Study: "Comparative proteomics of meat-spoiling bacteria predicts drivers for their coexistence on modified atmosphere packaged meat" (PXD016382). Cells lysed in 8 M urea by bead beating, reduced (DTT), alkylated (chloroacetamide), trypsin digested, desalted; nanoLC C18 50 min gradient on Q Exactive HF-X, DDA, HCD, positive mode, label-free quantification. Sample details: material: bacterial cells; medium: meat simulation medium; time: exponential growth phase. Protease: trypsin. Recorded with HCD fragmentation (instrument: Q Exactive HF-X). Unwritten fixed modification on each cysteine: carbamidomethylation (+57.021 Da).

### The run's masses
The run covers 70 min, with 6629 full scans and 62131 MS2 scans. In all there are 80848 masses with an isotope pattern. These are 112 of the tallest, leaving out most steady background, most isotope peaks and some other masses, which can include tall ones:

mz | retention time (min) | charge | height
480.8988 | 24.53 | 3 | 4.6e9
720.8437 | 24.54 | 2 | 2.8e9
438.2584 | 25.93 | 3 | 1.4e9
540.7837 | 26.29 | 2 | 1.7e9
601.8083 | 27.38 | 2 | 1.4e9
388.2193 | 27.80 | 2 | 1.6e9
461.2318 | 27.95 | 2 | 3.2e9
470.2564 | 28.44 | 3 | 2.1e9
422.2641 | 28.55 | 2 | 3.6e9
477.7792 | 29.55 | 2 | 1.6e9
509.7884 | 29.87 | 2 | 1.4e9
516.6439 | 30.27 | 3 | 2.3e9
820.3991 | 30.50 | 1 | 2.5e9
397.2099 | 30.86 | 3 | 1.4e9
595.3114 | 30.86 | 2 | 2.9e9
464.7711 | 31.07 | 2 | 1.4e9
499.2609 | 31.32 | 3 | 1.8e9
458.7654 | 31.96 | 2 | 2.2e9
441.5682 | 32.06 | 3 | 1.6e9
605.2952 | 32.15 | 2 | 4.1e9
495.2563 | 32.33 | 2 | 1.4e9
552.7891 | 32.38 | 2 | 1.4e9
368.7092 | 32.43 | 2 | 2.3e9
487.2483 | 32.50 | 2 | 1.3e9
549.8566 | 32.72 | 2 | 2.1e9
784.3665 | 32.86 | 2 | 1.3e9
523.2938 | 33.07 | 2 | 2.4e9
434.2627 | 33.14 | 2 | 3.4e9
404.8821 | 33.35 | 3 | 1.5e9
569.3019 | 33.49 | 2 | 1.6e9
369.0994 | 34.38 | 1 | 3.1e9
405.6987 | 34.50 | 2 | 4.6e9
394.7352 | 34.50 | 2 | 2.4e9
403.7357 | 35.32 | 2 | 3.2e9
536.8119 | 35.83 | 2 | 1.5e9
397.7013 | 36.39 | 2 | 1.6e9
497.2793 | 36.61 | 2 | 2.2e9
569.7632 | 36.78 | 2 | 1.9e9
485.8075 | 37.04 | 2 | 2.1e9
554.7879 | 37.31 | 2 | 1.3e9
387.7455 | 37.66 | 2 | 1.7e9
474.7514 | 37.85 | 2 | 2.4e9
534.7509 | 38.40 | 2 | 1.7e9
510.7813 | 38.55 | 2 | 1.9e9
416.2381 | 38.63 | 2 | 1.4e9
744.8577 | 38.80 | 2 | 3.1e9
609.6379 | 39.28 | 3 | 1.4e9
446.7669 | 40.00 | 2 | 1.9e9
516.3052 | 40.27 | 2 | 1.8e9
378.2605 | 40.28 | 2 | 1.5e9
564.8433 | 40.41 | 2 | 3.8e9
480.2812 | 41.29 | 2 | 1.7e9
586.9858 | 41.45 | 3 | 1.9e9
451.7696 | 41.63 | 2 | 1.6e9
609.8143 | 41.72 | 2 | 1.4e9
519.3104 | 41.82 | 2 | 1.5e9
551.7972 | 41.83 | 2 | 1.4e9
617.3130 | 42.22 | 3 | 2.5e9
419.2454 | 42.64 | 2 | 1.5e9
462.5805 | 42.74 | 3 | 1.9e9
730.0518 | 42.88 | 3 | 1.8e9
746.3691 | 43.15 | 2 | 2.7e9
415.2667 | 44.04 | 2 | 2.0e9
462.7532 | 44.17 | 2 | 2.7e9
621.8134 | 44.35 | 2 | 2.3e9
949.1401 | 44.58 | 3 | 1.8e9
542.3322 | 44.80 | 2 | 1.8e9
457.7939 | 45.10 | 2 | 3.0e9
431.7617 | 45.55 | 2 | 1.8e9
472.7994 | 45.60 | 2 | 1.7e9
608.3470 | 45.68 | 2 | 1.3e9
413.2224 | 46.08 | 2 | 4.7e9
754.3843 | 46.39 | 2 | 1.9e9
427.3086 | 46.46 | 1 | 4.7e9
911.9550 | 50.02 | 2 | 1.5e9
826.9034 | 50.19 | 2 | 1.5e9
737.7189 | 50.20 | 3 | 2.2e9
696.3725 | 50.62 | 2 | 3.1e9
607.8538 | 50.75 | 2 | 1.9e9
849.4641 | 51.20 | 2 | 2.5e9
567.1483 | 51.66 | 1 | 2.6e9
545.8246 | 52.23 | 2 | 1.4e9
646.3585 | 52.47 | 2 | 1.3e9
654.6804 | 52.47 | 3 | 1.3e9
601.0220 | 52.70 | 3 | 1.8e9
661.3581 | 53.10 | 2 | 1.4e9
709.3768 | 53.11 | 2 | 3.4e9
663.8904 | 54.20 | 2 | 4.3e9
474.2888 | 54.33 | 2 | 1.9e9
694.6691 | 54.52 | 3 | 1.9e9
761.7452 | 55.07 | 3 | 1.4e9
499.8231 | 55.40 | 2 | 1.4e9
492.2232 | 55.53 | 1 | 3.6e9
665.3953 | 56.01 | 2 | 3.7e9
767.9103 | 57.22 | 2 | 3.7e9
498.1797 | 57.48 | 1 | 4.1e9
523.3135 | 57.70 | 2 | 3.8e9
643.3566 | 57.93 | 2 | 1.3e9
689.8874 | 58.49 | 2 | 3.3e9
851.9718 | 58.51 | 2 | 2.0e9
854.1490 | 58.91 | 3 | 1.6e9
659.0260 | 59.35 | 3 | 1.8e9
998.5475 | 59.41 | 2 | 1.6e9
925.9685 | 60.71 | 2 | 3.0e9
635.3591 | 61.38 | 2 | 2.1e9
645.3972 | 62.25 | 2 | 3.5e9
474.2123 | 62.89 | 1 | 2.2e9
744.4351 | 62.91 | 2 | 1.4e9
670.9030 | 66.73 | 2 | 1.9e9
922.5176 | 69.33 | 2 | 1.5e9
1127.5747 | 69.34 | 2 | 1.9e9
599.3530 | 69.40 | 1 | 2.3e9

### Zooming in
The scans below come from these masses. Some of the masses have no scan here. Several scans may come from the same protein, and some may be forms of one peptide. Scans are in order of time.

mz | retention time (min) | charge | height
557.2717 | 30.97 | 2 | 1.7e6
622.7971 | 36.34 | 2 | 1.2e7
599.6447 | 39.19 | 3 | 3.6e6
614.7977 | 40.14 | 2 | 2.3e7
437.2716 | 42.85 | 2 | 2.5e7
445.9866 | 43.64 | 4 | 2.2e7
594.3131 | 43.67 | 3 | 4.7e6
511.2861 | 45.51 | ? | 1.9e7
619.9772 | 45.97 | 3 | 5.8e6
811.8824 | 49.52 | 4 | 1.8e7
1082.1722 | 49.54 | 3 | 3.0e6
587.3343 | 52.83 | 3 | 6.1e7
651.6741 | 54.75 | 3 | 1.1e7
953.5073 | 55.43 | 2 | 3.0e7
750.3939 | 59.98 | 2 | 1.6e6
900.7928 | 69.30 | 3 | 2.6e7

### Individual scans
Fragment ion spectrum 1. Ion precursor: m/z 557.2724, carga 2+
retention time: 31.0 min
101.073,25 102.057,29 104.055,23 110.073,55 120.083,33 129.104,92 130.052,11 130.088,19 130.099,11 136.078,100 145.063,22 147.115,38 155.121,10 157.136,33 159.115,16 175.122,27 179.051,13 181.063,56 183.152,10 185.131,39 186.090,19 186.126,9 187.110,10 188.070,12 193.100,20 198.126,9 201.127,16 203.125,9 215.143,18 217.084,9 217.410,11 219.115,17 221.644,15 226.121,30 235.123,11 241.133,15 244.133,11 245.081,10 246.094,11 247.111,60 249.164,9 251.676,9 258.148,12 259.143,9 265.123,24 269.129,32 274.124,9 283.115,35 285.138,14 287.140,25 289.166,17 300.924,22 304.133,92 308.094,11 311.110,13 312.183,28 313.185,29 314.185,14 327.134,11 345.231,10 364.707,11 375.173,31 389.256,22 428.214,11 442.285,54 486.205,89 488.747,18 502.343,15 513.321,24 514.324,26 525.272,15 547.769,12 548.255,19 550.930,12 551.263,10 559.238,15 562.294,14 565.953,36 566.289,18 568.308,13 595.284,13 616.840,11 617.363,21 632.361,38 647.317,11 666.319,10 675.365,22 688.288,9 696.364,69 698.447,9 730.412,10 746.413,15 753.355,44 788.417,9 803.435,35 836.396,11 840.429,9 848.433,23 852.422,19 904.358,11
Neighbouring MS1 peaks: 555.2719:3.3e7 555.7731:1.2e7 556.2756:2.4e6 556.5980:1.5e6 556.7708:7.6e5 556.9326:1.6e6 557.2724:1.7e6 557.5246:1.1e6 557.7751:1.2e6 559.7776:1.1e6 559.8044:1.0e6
First choice: M(+15.99)YGAIEAGGTK
Estimated probability: 99%
Assignments: Imm-E 102.06; Imm-M 104.06; y1-H2O+ 129.10; y1-NH3+ 130.09; Imm-Y 136.08; y1+ 147.12; b2-CH4SO+ 247.11; a2+ 283.12; b3-CH4SO+ 304.13; b2+ 311.11; y8-H2O++ 364.71; b4-CH4SO+ 375.17; precursor-CH4SO++ 525.27; y6+ 562.29; y7+ 675.37; y8+ 746.41; y9+ 803.44

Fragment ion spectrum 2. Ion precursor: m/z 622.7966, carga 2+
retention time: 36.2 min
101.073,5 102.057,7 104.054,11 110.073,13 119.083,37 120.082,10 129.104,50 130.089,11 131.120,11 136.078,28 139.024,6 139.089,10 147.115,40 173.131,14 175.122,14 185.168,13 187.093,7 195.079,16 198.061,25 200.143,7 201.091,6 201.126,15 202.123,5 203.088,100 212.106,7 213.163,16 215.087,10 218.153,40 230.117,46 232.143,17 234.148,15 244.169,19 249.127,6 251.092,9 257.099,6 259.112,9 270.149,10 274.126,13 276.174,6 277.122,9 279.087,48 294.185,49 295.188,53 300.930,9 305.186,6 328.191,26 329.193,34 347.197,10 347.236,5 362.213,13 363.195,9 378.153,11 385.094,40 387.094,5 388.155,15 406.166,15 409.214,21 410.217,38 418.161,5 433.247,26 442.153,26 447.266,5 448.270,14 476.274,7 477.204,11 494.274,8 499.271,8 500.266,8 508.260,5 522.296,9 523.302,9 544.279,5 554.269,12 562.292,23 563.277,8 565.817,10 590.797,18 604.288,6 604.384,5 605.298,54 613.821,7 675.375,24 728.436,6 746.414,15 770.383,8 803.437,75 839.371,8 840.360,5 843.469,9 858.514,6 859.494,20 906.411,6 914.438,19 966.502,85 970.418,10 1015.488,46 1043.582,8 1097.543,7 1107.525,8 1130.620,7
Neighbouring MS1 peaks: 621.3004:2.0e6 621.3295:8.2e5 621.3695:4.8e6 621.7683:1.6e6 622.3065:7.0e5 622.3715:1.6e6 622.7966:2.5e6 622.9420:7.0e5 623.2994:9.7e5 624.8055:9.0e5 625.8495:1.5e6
Relative to scan 1, this peptide measures about 131.05 Da heavier. Recurring here: that scan's y1+, y6+, y7+, y8+ and y9+. Shifted by that mass: scan 1's b2+ to 442.15 (b3+ here).
First choice: M(+15.99)MYGAIEAGGTK
Estimated probability: 80%
Other candidates: MM(+15.99)YGAIEAGGTK (20%)
The doubt is over which residue is modified.
Assignments for the first candidate: Imm-E 102.06; Imm-M 104.05; y1-H2O+ 129.10; y1-NH3+ 130.09; Imm-Y 136.08; y1+ 147.12; b2-CH4SO+ 215.09; a2+ 251.09; b2+ 279.09; y3+ 305.19; y4+ 362.21; b3-CH4SO+ 378.15; y5+ 433.25; b3+ 442.15; y6-H2O+ 544.28; y6+ 562.29; precursor-CH4SO++ 590.80; y7+ 675.38; y8+ 746.41; y9+ 803.44; y10+ 966.50; y11+ 1097.54
Probable co-eluting peptide: TQTGSFPYTDK (2+), giving b2+ 230.12; y3+ 363.20; y6+ 770.38; y8+ 914.44; y9+ 1015.49

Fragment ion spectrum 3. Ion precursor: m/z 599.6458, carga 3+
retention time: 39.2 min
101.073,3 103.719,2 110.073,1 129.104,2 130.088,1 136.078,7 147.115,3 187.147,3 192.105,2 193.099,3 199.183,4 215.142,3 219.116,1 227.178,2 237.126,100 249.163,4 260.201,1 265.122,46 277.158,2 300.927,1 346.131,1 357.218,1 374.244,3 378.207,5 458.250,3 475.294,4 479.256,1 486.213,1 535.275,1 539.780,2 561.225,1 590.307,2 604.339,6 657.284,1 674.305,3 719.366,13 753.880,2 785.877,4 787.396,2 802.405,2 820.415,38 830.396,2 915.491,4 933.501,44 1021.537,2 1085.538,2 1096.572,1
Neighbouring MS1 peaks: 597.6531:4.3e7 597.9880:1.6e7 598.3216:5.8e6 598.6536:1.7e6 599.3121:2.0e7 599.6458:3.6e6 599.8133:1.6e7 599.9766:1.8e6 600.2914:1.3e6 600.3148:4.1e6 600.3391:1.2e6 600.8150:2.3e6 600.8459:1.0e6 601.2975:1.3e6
First choice: LLAGYGHPEM(+15.99)GHMLVR
Estimated probability: 35%
Other candidates: LLAGYGHPEMGHM(+15.99)LVR (25%)
The doubt is over which residue is modified.
Assignments for the first candidate: Imm-H 110.07; Imm-Y 136.08; a2+ 199.18; b2+ 227.18; y14++ 785.88; y9+ 1085.54

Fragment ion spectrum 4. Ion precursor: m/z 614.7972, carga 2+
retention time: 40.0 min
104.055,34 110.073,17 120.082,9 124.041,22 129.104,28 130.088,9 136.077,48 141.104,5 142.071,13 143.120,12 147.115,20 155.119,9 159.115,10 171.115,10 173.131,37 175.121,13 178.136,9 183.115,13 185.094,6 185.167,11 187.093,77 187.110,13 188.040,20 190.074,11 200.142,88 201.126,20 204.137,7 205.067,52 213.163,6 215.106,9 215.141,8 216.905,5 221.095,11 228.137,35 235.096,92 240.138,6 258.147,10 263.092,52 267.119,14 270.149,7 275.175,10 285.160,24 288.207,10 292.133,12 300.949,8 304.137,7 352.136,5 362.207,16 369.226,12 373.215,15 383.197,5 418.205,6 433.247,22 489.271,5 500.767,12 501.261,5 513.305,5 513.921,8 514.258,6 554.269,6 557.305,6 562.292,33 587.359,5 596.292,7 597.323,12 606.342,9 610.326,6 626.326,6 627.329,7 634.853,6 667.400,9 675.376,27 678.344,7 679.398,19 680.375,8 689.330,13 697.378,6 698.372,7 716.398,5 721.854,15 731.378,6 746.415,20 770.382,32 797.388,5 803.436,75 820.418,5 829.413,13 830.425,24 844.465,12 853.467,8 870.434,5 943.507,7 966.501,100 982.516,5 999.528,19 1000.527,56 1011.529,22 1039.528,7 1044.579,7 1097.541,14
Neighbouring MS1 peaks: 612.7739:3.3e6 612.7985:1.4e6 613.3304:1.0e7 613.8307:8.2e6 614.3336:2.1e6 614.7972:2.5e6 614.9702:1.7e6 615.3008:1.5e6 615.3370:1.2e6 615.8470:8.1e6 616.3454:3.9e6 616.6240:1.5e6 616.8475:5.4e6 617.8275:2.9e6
Against scan 1, the neutral mass is about 115.05 Da heavier. The peaks in common include scan 1's y1+, y6+, y7+, y8+ and y9+.
First choice: MMYGAIEAGGTK
Estimated probability: 99%
Assignments: Imm-M 104.06; y1-H2O+ 129.10; y1-NH3+ 130.09; Imm-Y 136.08; y1+ 147.12; a2+ 235.10; b2+ 263.09; internal YGA 292.13; internal MYG 352.14; y4+ 362.21; y5+ 433.25; y6+ 562.29; y7+ 675.38; y8+ 746.42; y9+ 803.44; y10+ 966.50; y11+ 1097.54

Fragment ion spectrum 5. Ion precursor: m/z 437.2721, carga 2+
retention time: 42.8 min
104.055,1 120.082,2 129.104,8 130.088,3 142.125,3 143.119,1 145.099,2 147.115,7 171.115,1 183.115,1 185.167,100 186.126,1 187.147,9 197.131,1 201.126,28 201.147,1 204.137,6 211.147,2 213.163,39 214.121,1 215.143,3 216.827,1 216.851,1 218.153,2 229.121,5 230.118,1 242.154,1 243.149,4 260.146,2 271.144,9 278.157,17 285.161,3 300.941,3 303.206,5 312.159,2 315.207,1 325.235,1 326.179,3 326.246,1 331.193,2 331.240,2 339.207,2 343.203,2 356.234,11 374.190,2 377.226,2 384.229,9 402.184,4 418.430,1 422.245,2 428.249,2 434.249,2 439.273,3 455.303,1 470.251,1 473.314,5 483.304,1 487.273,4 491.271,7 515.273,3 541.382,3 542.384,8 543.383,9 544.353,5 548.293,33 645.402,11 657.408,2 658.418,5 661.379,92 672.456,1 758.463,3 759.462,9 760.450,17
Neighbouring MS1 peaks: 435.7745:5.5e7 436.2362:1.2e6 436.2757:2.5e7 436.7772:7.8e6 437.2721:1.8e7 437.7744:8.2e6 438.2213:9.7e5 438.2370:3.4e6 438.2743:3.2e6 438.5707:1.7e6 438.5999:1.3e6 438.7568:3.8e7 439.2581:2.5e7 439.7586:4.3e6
First choice: IVLGGGVMK
Estimated probability: 99%
Assignments: Imm-M 104.06; y1-H2O+ 129.10; y1-NH3+ 130.09; internal LG-CO 143.12; y1+ 147.12; internal LG 171.12; a2+ 185.17; b2+ 213.16; internal GGV 214.12; y2-H2O+ 260.15; internal GGGV 271.14; y2+ 278.16; internal LGGG 285.16; b3+ 326.25; y7++ 331.19; y3+ 377.23; y4+ 434.25; y5+ 491.27; y6+ 548.29; y7+ 661.38; y8+ 760.45

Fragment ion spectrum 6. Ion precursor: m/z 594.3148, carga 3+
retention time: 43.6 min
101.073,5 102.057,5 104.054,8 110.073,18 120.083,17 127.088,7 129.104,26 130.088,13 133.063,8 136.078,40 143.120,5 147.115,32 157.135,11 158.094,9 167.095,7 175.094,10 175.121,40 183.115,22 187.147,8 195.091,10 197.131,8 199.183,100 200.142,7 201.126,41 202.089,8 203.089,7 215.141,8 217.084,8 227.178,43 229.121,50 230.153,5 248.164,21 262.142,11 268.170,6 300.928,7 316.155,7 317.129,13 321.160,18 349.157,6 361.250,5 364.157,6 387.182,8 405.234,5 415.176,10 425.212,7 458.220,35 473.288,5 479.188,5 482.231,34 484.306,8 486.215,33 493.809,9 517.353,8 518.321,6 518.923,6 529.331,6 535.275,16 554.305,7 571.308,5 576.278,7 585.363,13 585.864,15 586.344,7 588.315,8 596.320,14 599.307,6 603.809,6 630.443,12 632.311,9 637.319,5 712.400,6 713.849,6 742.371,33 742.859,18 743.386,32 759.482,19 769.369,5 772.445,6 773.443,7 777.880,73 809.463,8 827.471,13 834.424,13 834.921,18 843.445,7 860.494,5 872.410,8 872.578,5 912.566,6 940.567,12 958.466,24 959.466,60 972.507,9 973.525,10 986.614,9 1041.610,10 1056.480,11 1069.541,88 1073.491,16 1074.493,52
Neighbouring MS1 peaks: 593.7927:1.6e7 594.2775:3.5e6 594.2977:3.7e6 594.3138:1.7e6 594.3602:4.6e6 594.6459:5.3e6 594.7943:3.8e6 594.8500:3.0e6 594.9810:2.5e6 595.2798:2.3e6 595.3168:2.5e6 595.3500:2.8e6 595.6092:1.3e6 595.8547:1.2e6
First choice: LLAGYGHPEMGHMLVR
Estimated probability: 99%
Assignments: Imm-E 102.06; Imm-M 104.05; Imm-H 110.07; Imm-Y 136.08; y1-NH3+ 158.09; y1+ 175.12; a2+ 199.18; b2+ 227.18; internal AGYG 349.16; internal GYGH 415.18; y4+ 518.32; y14+++ 518.92; y9++ 535.28; precursor-H2O+++ 588.32; y10++ 603.81; b12++ 632.31; y6+ 712.40; y12++ 713.85; y14-NH3++ 769.37; y14++ 777.88; y15++ 834.42; y15++ M+1 834.92; y7+ 843.45; y9+ 1069.54
Probable co-eluting peptide: IDSEFIGYDK (2+), giving y1+ 147.12; b2+ 229.12; y2+ 262.14; b3+ 316.16; y3+ 425.21; y4+ 482.23; y8+ 958.47; y9+ 1073.49

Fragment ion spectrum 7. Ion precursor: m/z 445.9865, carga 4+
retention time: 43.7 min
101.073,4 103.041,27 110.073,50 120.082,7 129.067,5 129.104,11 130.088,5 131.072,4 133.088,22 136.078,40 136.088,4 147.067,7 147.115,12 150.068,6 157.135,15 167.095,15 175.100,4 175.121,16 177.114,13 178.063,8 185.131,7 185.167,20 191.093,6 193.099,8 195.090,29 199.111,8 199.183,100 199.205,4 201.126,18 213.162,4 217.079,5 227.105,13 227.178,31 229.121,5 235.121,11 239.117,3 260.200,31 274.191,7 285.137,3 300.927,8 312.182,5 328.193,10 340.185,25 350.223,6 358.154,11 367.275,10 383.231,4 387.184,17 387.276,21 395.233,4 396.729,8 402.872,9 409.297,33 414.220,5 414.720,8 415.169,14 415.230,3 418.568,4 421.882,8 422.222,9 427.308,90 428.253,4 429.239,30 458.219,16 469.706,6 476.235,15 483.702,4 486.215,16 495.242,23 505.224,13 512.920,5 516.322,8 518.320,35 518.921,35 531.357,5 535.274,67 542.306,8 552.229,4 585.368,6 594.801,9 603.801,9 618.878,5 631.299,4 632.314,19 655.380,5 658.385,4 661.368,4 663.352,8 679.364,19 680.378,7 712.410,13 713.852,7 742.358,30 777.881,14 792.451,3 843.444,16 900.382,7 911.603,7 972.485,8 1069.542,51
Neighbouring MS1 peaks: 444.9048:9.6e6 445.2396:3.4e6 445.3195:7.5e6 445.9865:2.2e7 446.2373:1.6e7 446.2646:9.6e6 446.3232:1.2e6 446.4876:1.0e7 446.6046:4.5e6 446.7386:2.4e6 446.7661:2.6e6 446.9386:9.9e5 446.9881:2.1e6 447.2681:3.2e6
The same neutral mass as scan 6, at another charge and at about the same time. Shared peaks include scan 6's y4+, y7+, y9+, y9++, y10++, y12++, y14++ and y14+++.
First choice: LLAGYGHPEMGHMLVR
Estimated probability: 99%
Assignments: internal AG-CO 101.07; Imm-H 110.07; internal AG 129.07; Imm-Y 136.08; internal LA-CO 157.14; internal GH-CO 167.10; y1+ 175.12; internal LA 185.13; internal LV-CO 185.17; internal GH 195.09; internal PE-CO 199.11; a2+ 199.18; internal LV 213.16; internal PE 227.11; b2+ 227.18; internal HP 235.12; y2+ 274.19; y5++ 328.19; internal YGH 358.15; y3+ 387.28; y10+++ 402.87; internal PEMG 415.17; y11+++ 421.88; y7++ 422.22; y12+++ 476.24; y13+++ 495.24; y4+ 518.32; y14+++ 518.92; y9++ 535.27; internal PEMGH 552.23; y10-H2O++ 594.80; y10++ 603.80; y11++ 632.31; y5+ 655.38; y12++ 713.85; y13++ 742.36; y14++ 777.88; y7+ 843.44; y8+ 972.49; y9+ 1069.54

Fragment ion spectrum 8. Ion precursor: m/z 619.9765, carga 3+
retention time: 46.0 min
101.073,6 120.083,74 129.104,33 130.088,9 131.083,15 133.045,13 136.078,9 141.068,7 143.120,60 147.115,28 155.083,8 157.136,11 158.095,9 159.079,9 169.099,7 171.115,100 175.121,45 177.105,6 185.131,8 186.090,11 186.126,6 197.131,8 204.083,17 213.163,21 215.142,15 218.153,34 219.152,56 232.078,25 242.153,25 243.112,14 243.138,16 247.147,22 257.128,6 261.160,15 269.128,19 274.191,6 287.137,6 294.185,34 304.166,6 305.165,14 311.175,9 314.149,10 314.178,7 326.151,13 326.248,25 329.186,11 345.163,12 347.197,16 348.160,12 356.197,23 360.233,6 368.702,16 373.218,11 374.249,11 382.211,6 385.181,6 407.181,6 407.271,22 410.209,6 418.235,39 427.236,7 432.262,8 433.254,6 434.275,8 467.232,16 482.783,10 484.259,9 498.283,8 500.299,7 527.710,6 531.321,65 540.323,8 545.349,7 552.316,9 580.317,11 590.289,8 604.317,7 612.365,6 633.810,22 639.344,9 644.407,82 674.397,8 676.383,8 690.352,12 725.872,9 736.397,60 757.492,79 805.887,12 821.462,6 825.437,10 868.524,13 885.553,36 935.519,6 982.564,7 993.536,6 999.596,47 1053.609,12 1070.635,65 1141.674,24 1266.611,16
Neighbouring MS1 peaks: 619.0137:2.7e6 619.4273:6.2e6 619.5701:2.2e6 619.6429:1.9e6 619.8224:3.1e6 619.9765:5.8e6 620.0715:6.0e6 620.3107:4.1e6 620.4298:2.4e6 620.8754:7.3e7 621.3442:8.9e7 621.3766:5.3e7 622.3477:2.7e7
First choice: FVCAISDENFEIKER at M+1
Estimated probability: 99%
Assignments: Imm-F 120.08; Imm-C(cam) 133.05; y1-NH3+ 158.10; y1+ 175.12; a2+ 219.15; b2+ 247.15; y2-NH3+ 287.14; y2+ 304.17; y5-NH3++ 329.19; b3+ 407.18; y3+ 432.26; y4+ 545.35; y9++ 590.29; y10++ 633.81; y5+ 674.40; y11++ 690.35; y12++ 725.87; y13++ 805.89; y6+ 821.46; y10+ 1266.61

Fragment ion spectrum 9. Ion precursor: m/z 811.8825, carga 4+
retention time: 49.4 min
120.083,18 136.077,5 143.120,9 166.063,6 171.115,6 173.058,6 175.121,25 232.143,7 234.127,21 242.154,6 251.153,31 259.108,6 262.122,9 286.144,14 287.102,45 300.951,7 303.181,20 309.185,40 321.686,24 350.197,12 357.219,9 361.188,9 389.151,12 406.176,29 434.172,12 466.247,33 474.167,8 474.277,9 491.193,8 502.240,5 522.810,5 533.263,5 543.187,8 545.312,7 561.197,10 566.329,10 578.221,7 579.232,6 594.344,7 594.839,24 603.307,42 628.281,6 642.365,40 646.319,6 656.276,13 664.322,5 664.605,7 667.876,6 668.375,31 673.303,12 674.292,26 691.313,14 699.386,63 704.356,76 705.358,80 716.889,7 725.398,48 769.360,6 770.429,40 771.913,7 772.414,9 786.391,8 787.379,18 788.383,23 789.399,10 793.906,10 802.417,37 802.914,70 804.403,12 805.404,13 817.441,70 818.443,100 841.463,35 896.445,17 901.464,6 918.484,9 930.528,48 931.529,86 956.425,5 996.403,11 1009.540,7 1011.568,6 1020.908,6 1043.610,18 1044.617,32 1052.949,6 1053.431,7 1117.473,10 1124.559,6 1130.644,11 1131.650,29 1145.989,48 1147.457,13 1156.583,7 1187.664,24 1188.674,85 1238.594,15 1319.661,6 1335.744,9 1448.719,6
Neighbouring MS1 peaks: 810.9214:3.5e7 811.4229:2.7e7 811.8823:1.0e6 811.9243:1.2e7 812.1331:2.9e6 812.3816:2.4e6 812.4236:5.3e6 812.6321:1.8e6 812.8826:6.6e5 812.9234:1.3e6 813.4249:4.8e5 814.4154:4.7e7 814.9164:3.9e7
First choice: LHPDESYGGFCPYHGNCLEGIAAGPAIEGR
Estimated probability: 90%
Assignments: Imm-F 120.08; Imm-Y 136.08; y1+ 175.12; y2+ 232.14; internal GIA 242.15; b2+ 251.15; internal GGF 262.12; y6++ 321.69; y7++ 350.20; y3+ 361.19; y4+ 474.28; y5+ 545.31; y6+ 642.37; b17+++ 664.61; y7+ 699.39; y8+ 770.43; y9+ 841.46; b9+ 956.43; b17++ 996.40; y11+ 1011.57; b18++ 1052.95; b19++ 1117.47; b20++ 1145.99
Probable co-eluting peptide: GDNFGSLIITHYQR (2+), giving b2+ 173.06; b3+ 287.10; y2+ 303.18; b4+ 434.17; y3+ 466.25; b5+ 491.19; y4+ 603.31; b7+ 691.31; y5+ 704.36; b8+ 804.40; y6+ 817.44; y7+ 930.53; y8+ 1043.61; y9+ 1130.64; y10+ 1187.66

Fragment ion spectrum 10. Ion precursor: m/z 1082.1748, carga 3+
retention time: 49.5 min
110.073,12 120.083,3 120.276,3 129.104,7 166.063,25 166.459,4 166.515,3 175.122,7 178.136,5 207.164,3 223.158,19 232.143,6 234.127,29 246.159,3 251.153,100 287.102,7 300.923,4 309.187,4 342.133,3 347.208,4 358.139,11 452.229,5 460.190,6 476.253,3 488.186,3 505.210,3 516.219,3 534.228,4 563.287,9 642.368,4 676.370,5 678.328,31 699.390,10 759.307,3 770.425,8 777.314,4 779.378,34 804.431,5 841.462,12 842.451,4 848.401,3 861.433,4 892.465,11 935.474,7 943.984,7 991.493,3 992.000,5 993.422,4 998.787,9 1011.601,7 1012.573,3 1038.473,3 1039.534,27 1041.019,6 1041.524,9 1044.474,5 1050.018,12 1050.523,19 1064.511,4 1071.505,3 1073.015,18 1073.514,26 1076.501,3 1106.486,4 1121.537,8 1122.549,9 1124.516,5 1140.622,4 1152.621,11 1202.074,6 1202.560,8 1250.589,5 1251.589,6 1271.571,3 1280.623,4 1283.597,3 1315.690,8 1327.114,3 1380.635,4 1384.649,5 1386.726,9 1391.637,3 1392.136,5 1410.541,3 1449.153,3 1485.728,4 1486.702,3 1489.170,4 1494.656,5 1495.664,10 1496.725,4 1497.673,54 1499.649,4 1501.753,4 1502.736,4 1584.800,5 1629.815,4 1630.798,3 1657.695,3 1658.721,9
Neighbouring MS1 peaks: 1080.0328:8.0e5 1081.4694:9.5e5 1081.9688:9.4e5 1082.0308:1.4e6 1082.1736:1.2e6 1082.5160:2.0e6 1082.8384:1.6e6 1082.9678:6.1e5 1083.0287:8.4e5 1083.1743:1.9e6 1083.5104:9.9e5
The same neutral mass as scan 9, in a different charge state and at about the same time. The peaks in common include scan 9's b2+, y1+, y2+, y6+, y7+, y8+ and y9+.
First choice: LHPDESYGGFCPYHGNCLEGIAAGPAIEGR
Estimated probability: 99%
Assignments: Imm-H 110.07; Imm-F 120.08; y1+ 175.12; a2+ 223.16; y2+ 232.14; b2+ 251.15; internal PDE 342.13; internal CLEG 460.19; y6+ 642.37; y7+ 699.39; y8+ 770.43; y9+ 841.46; y17++ 861.43; y19++ 991.49; y19++ M+1 992.00; y28+++ 998.79; y29+++ 1044.47; y20++ 1071.51; precursor-NH3+++ 1076.50; y12+ 1140.62; y23++ 1202.07; y24++ 1283.60; y25++ 1327.11; y26++ 1391.64; y26++ M+1 1392.14; y27++ 1449.15; y28-NH3++ 1489.17; y28++ 1497.67; y16+ 1584.80
Probable co-eluting peptide: DGNAFYDEEGEMQLSETAR (2+), giving y2+ 246.16; b3+ 287.10; y3+ 347.21; b4+ 358.14; y4+ 476.25; b5+ 505.21; y5+ 563.29; y6+ 676.37; y7+ 804.43; y8+ 935.47; y9+ 1064.51; y10+ 1121.54; y11+ 1250.59; y13+ 1494.66

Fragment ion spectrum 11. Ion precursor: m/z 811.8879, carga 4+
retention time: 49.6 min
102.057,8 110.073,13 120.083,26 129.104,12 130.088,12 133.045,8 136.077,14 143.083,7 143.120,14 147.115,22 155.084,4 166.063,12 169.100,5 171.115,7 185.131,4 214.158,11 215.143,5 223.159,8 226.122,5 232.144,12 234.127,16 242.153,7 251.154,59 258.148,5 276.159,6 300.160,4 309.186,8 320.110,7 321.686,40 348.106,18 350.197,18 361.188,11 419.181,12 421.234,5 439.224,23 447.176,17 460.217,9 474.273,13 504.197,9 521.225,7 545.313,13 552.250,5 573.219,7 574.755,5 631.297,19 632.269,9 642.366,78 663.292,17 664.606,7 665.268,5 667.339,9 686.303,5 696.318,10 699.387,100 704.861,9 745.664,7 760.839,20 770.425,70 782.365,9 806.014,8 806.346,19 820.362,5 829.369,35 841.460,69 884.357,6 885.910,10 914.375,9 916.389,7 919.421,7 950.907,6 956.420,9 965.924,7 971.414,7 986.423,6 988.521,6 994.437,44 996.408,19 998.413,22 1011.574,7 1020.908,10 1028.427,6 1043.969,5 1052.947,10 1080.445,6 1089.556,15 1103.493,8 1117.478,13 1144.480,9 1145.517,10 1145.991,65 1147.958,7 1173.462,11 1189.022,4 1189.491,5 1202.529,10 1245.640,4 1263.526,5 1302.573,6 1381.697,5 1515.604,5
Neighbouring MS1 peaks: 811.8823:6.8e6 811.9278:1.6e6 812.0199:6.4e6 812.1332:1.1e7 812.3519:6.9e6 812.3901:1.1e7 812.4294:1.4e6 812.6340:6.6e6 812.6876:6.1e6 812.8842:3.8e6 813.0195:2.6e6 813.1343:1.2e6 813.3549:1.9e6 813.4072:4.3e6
The same neutral mass as scan 10, at another charge and at about the same time. Shared peaks include scan 10's b2+, y2+, y6+, y7+, y8+ and y9+.
First choice: LHPDESYGGFCPYHGNCLEGIAAGPAIEGR
Estimated probability: 90%
Assignments: Imm-E 102.06; Imm-H 110.07; Imm-F 120.08; Imm-C(cam) 133.05; Imm-Y 136.08; internal AA 143.08; internal GI-CO 143.12; internal GP 155.08; internal PA 169.10; internal GI 171.12; internal IA 185.13; a2+ 223.16; internal AGP 226.12; y2+ 232.14; internal GIA 242.15; b2+ 251.15; internal LEG 300.16; y6++ 321.69; y7++ 350.20; y3+ 361.19; y9++ 421.23; y4+ 474.27; y5+ 545.31; b10++ 552.25; b11++ 632.27; y6+ 642.37; b17+++ 664.61; y7+ 699.39; y8+ 770.43; y9+ 841.46; b16++ 916.39; b9+ 956.42; b17++ 996.41; y11+ 1011.57; b18++ 1052.95; b10+ 1103.49; b19++ 1117.48; b20++ 1145.99; b21++ 1202.53; b11+ 1263.53

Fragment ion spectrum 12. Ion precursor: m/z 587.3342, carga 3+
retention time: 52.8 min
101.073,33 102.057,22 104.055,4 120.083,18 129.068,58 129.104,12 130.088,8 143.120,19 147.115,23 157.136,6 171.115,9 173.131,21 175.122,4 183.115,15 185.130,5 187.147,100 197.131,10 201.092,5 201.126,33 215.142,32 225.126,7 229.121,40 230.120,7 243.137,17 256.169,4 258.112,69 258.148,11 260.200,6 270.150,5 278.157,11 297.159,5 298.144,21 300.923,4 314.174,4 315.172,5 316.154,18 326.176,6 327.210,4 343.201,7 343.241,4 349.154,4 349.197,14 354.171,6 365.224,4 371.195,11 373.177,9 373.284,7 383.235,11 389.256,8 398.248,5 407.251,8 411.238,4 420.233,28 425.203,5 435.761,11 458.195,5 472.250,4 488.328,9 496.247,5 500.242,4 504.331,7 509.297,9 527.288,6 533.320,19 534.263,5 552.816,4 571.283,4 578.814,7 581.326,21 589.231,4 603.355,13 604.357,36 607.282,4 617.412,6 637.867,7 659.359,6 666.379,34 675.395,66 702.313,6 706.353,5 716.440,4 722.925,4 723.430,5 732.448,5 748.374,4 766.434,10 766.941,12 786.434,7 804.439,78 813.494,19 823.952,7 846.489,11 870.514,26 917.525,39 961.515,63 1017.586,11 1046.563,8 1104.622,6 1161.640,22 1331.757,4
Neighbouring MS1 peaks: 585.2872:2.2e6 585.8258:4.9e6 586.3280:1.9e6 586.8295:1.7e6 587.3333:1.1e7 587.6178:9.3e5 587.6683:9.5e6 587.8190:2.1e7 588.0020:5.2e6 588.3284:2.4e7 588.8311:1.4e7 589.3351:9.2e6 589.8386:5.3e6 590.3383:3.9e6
First choice: LDSIGIGSFGPIDVNKK
Estimated probability: 99%
Assignments: Imm-F 120.08; y1-H2O+ 129.10; y1-NH3+ 130.09; y1+ 147.12; a2+ 201.13; b2+ 229.12; internal SIG 258.15; b3-H2O+ 298.14; internal GIGS 315.17; b3+ 316.15; internal PID 326.18; internal GSFG 349.15; internal DSIG 373.18; y3+ 389.26; y7-H2O++ 398.25; y7++ 407.25; y8++ 435.76; y4+ 488.33; y9++ 509.30; y10++ 552.82; y11++ 581.33; y5+ 603.36; y12++ 637.87; y13++ 666.38; y6+ 716.44; y14++ 722.93; y14++ M+1 723.43; y15++ 766.43; y15++ M+1 766.94; y7+ 813.49; y16++ 823.95; y8+ 870.51; y9+ 1017.59; y10+ 1104.62; y11+ 1161.64; y13+ 1331.76
Probable co-eluting peptide: GAELEAAIAAMK (2+), giving b2+ 129.07; b3+ 258.11; y2+ 278.16; y3+ 349.20; b4+ 371.20; y4+ 420.23; b5+ 500.24; y5+ 533.32; b6+ 571.28; y6+ 604.36; y7+ 675.40; y8+ 804.44; y9+ 917.53; y10+ 1046.56

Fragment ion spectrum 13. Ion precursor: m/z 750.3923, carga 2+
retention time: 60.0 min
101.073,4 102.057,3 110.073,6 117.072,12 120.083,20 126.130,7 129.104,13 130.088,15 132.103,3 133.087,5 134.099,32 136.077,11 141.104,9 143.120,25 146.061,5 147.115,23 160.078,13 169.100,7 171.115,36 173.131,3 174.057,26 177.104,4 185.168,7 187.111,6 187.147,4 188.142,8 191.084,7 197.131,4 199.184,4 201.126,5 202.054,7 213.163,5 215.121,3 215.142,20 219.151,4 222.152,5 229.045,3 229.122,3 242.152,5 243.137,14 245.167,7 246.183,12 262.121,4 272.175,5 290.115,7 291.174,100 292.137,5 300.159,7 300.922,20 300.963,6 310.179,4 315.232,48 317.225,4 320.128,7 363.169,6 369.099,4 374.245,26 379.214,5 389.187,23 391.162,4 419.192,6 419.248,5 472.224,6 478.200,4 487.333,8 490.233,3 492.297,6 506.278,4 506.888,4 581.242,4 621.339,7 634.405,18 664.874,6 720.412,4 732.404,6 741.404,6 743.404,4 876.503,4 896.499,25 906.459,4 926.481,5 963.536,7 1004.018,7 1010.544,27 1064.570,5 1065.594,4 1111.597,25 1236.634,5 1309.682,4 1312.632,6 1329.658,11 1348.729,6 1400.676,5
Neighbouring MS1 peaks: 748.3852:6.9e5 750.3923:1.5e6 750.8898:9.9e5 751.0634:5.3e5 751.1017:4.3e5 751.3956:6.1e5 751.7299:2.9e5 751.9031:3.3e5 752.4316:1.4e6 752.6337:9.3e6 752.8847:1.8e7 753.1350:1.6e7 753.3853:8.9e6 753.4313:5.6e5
First choice: VAW(+31.99)TNFDFLGAVK
Estimated probability: 90%
Assignments: Imm-F 120.08; y1-H2O+ 129.10; y1-NH3+ 130.09; a2+ 143.12; y1+ 147.12; b2+ 171.12; internal LGA 242.15; y2+ 246.18; y3+ 317.23; internal TNF 363.17; y4+ 374.25; b3+ 389.19; b4-H2O+ 472.22; internal TNFD 478.20; y5+ 487.33; b4+ 490.23; internal W(+31.99)TNF 581.24; y6+ 634.41; y7-NH3+ 732.40; y8+ 896.50; y9+ 1010.54; y10+ 1111.60; y11-NH3+ 1312.63; y11+ 1329.66

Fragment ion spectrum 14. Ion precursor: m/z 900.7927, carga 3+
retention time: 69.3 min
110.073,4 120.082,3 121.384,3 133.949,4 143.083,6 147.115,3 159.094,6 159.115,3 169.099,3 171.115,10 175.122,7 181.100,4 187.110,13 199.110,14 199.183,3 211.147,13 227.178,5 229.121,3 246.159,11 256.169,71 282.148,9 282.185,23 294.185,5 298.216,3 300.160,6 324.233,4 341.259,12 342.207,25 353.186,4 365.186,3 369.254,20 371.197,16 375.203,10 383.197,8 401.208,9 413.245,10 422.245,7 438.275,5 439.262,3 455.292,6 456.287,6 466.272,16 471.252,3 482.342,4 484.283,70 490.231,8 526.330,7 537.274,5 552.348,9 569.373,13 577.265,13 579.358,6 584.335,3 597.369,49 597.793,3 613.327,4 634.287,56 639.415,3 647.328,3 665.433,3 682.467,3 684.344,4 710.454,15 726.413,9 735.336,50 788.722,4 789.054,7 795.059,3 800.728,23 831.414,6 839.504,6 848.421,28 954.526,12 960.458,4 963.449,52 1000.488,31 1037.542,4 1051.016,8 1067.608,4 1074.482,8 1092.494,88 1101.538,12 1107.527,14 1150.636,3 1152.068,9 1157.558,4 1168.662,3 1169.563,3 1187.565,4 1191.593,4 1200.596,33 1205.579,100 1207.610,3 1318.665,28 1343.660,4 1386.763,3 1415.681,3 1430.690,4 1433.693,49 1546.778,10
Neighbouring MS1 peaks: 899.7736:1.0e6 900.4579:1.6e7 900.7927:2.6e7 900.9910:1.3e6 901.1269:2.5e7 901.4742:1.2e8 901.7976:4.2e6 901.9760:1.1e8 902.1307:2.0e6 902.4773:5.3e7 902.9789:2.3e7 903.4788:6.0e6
First choice: VSIPTTTPEETLSHVFEFFDQFK at M+1
Estimated probability: 90%
Assignments: Imm-H 110.07; Imm-F 120.08; y1+ 147.12; a2+ 159.12; b2-H2O+ 169.10; b2+ 187.11; b3-H2O+ 282.19; y2+ 294.19; y3+ 422.25; y4+ 537.27; y5+ 684.34; y20+++ 800.73; y6+ 831.41; y7+ 960.46; y16++ 1000.49; y17++ 1051.02; y18++ 1101.54; y8+ 1107.53; y19++ 1152.07; y20-H2O++ 1191.59; y20++ 1200.60; y10+ 1343.66; y11+ 1430.69

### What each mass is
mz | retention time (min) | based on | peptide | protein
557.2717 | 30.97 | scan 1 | M(+15.99)YGAIEAGGTK | Fructokinase (A0AAW9K0W6)
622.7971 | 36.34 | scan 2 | M(+15.99)MYGAIEAGGTK (site uncertain) | Fructokinase (A0AAW9K0W6)
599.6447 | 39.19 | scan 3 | LLAGYGHPEM(+15.99)GHMLVR (only a guess) | Fructokinase (A0AAW9K0W6), if the peptide is right
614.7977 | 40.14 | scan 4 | MMYGAIEAGGTK | Fructokinase (A0AAW9K0W6)
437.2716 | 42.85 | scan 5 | IVLGGGVMK | Fructokinase (A0AAW9K0W6)
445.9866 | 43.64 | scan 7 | LLAGYGHPEMGHMLVR | Fructokinase (A0AAW9K0W6)
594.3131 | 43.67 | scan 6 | LLAGYGHPEMGHMLVR | Fructokinase (A0AAW9K0W6)
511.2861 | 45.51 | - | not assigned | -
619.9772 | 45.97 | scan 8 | FVCAISDENFEIKER at M+1 | Fructokinase (A0AAW9K0W6)
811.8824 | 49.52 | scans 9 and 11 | LHPDESYGGFCPYHGNCLEGIAAGPAIEGR | Fructokinase (A0AAW9K0W6)
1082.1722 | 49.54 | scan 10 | LHPDESYGGFCPYHGNCLEGIAAGPAIEGR | Fructokinase (A0AAW9K0W6)
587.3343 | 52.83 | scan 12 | LDSIGIGSFGPIDVNKK | Fructokinase (A0AAW9K0W6)
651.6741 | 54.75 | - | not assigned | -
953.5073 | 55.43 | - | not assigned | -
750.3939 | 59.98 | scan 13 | VAW(+31.99)TNFDFLGAVK | Fructokinase (A0AAW9K0W6)
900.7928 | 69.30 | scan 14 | VSIPTTTPEETLSHVFEFFDQFK at M+1 | Fructokinase (A0AAW9K0W6)

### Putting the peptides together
- Scans 1, 2, 4, 5, 6, 7, 8, 9, 10, 11, 12, 13 and 14: 9 peptides of Fructokinase (RAK27_00030, A0AAW9K0W6). These scans cover residues 1-67, 80-92, 143-188 and 226-234 of its 287 residues. Scan 3 may belong here too.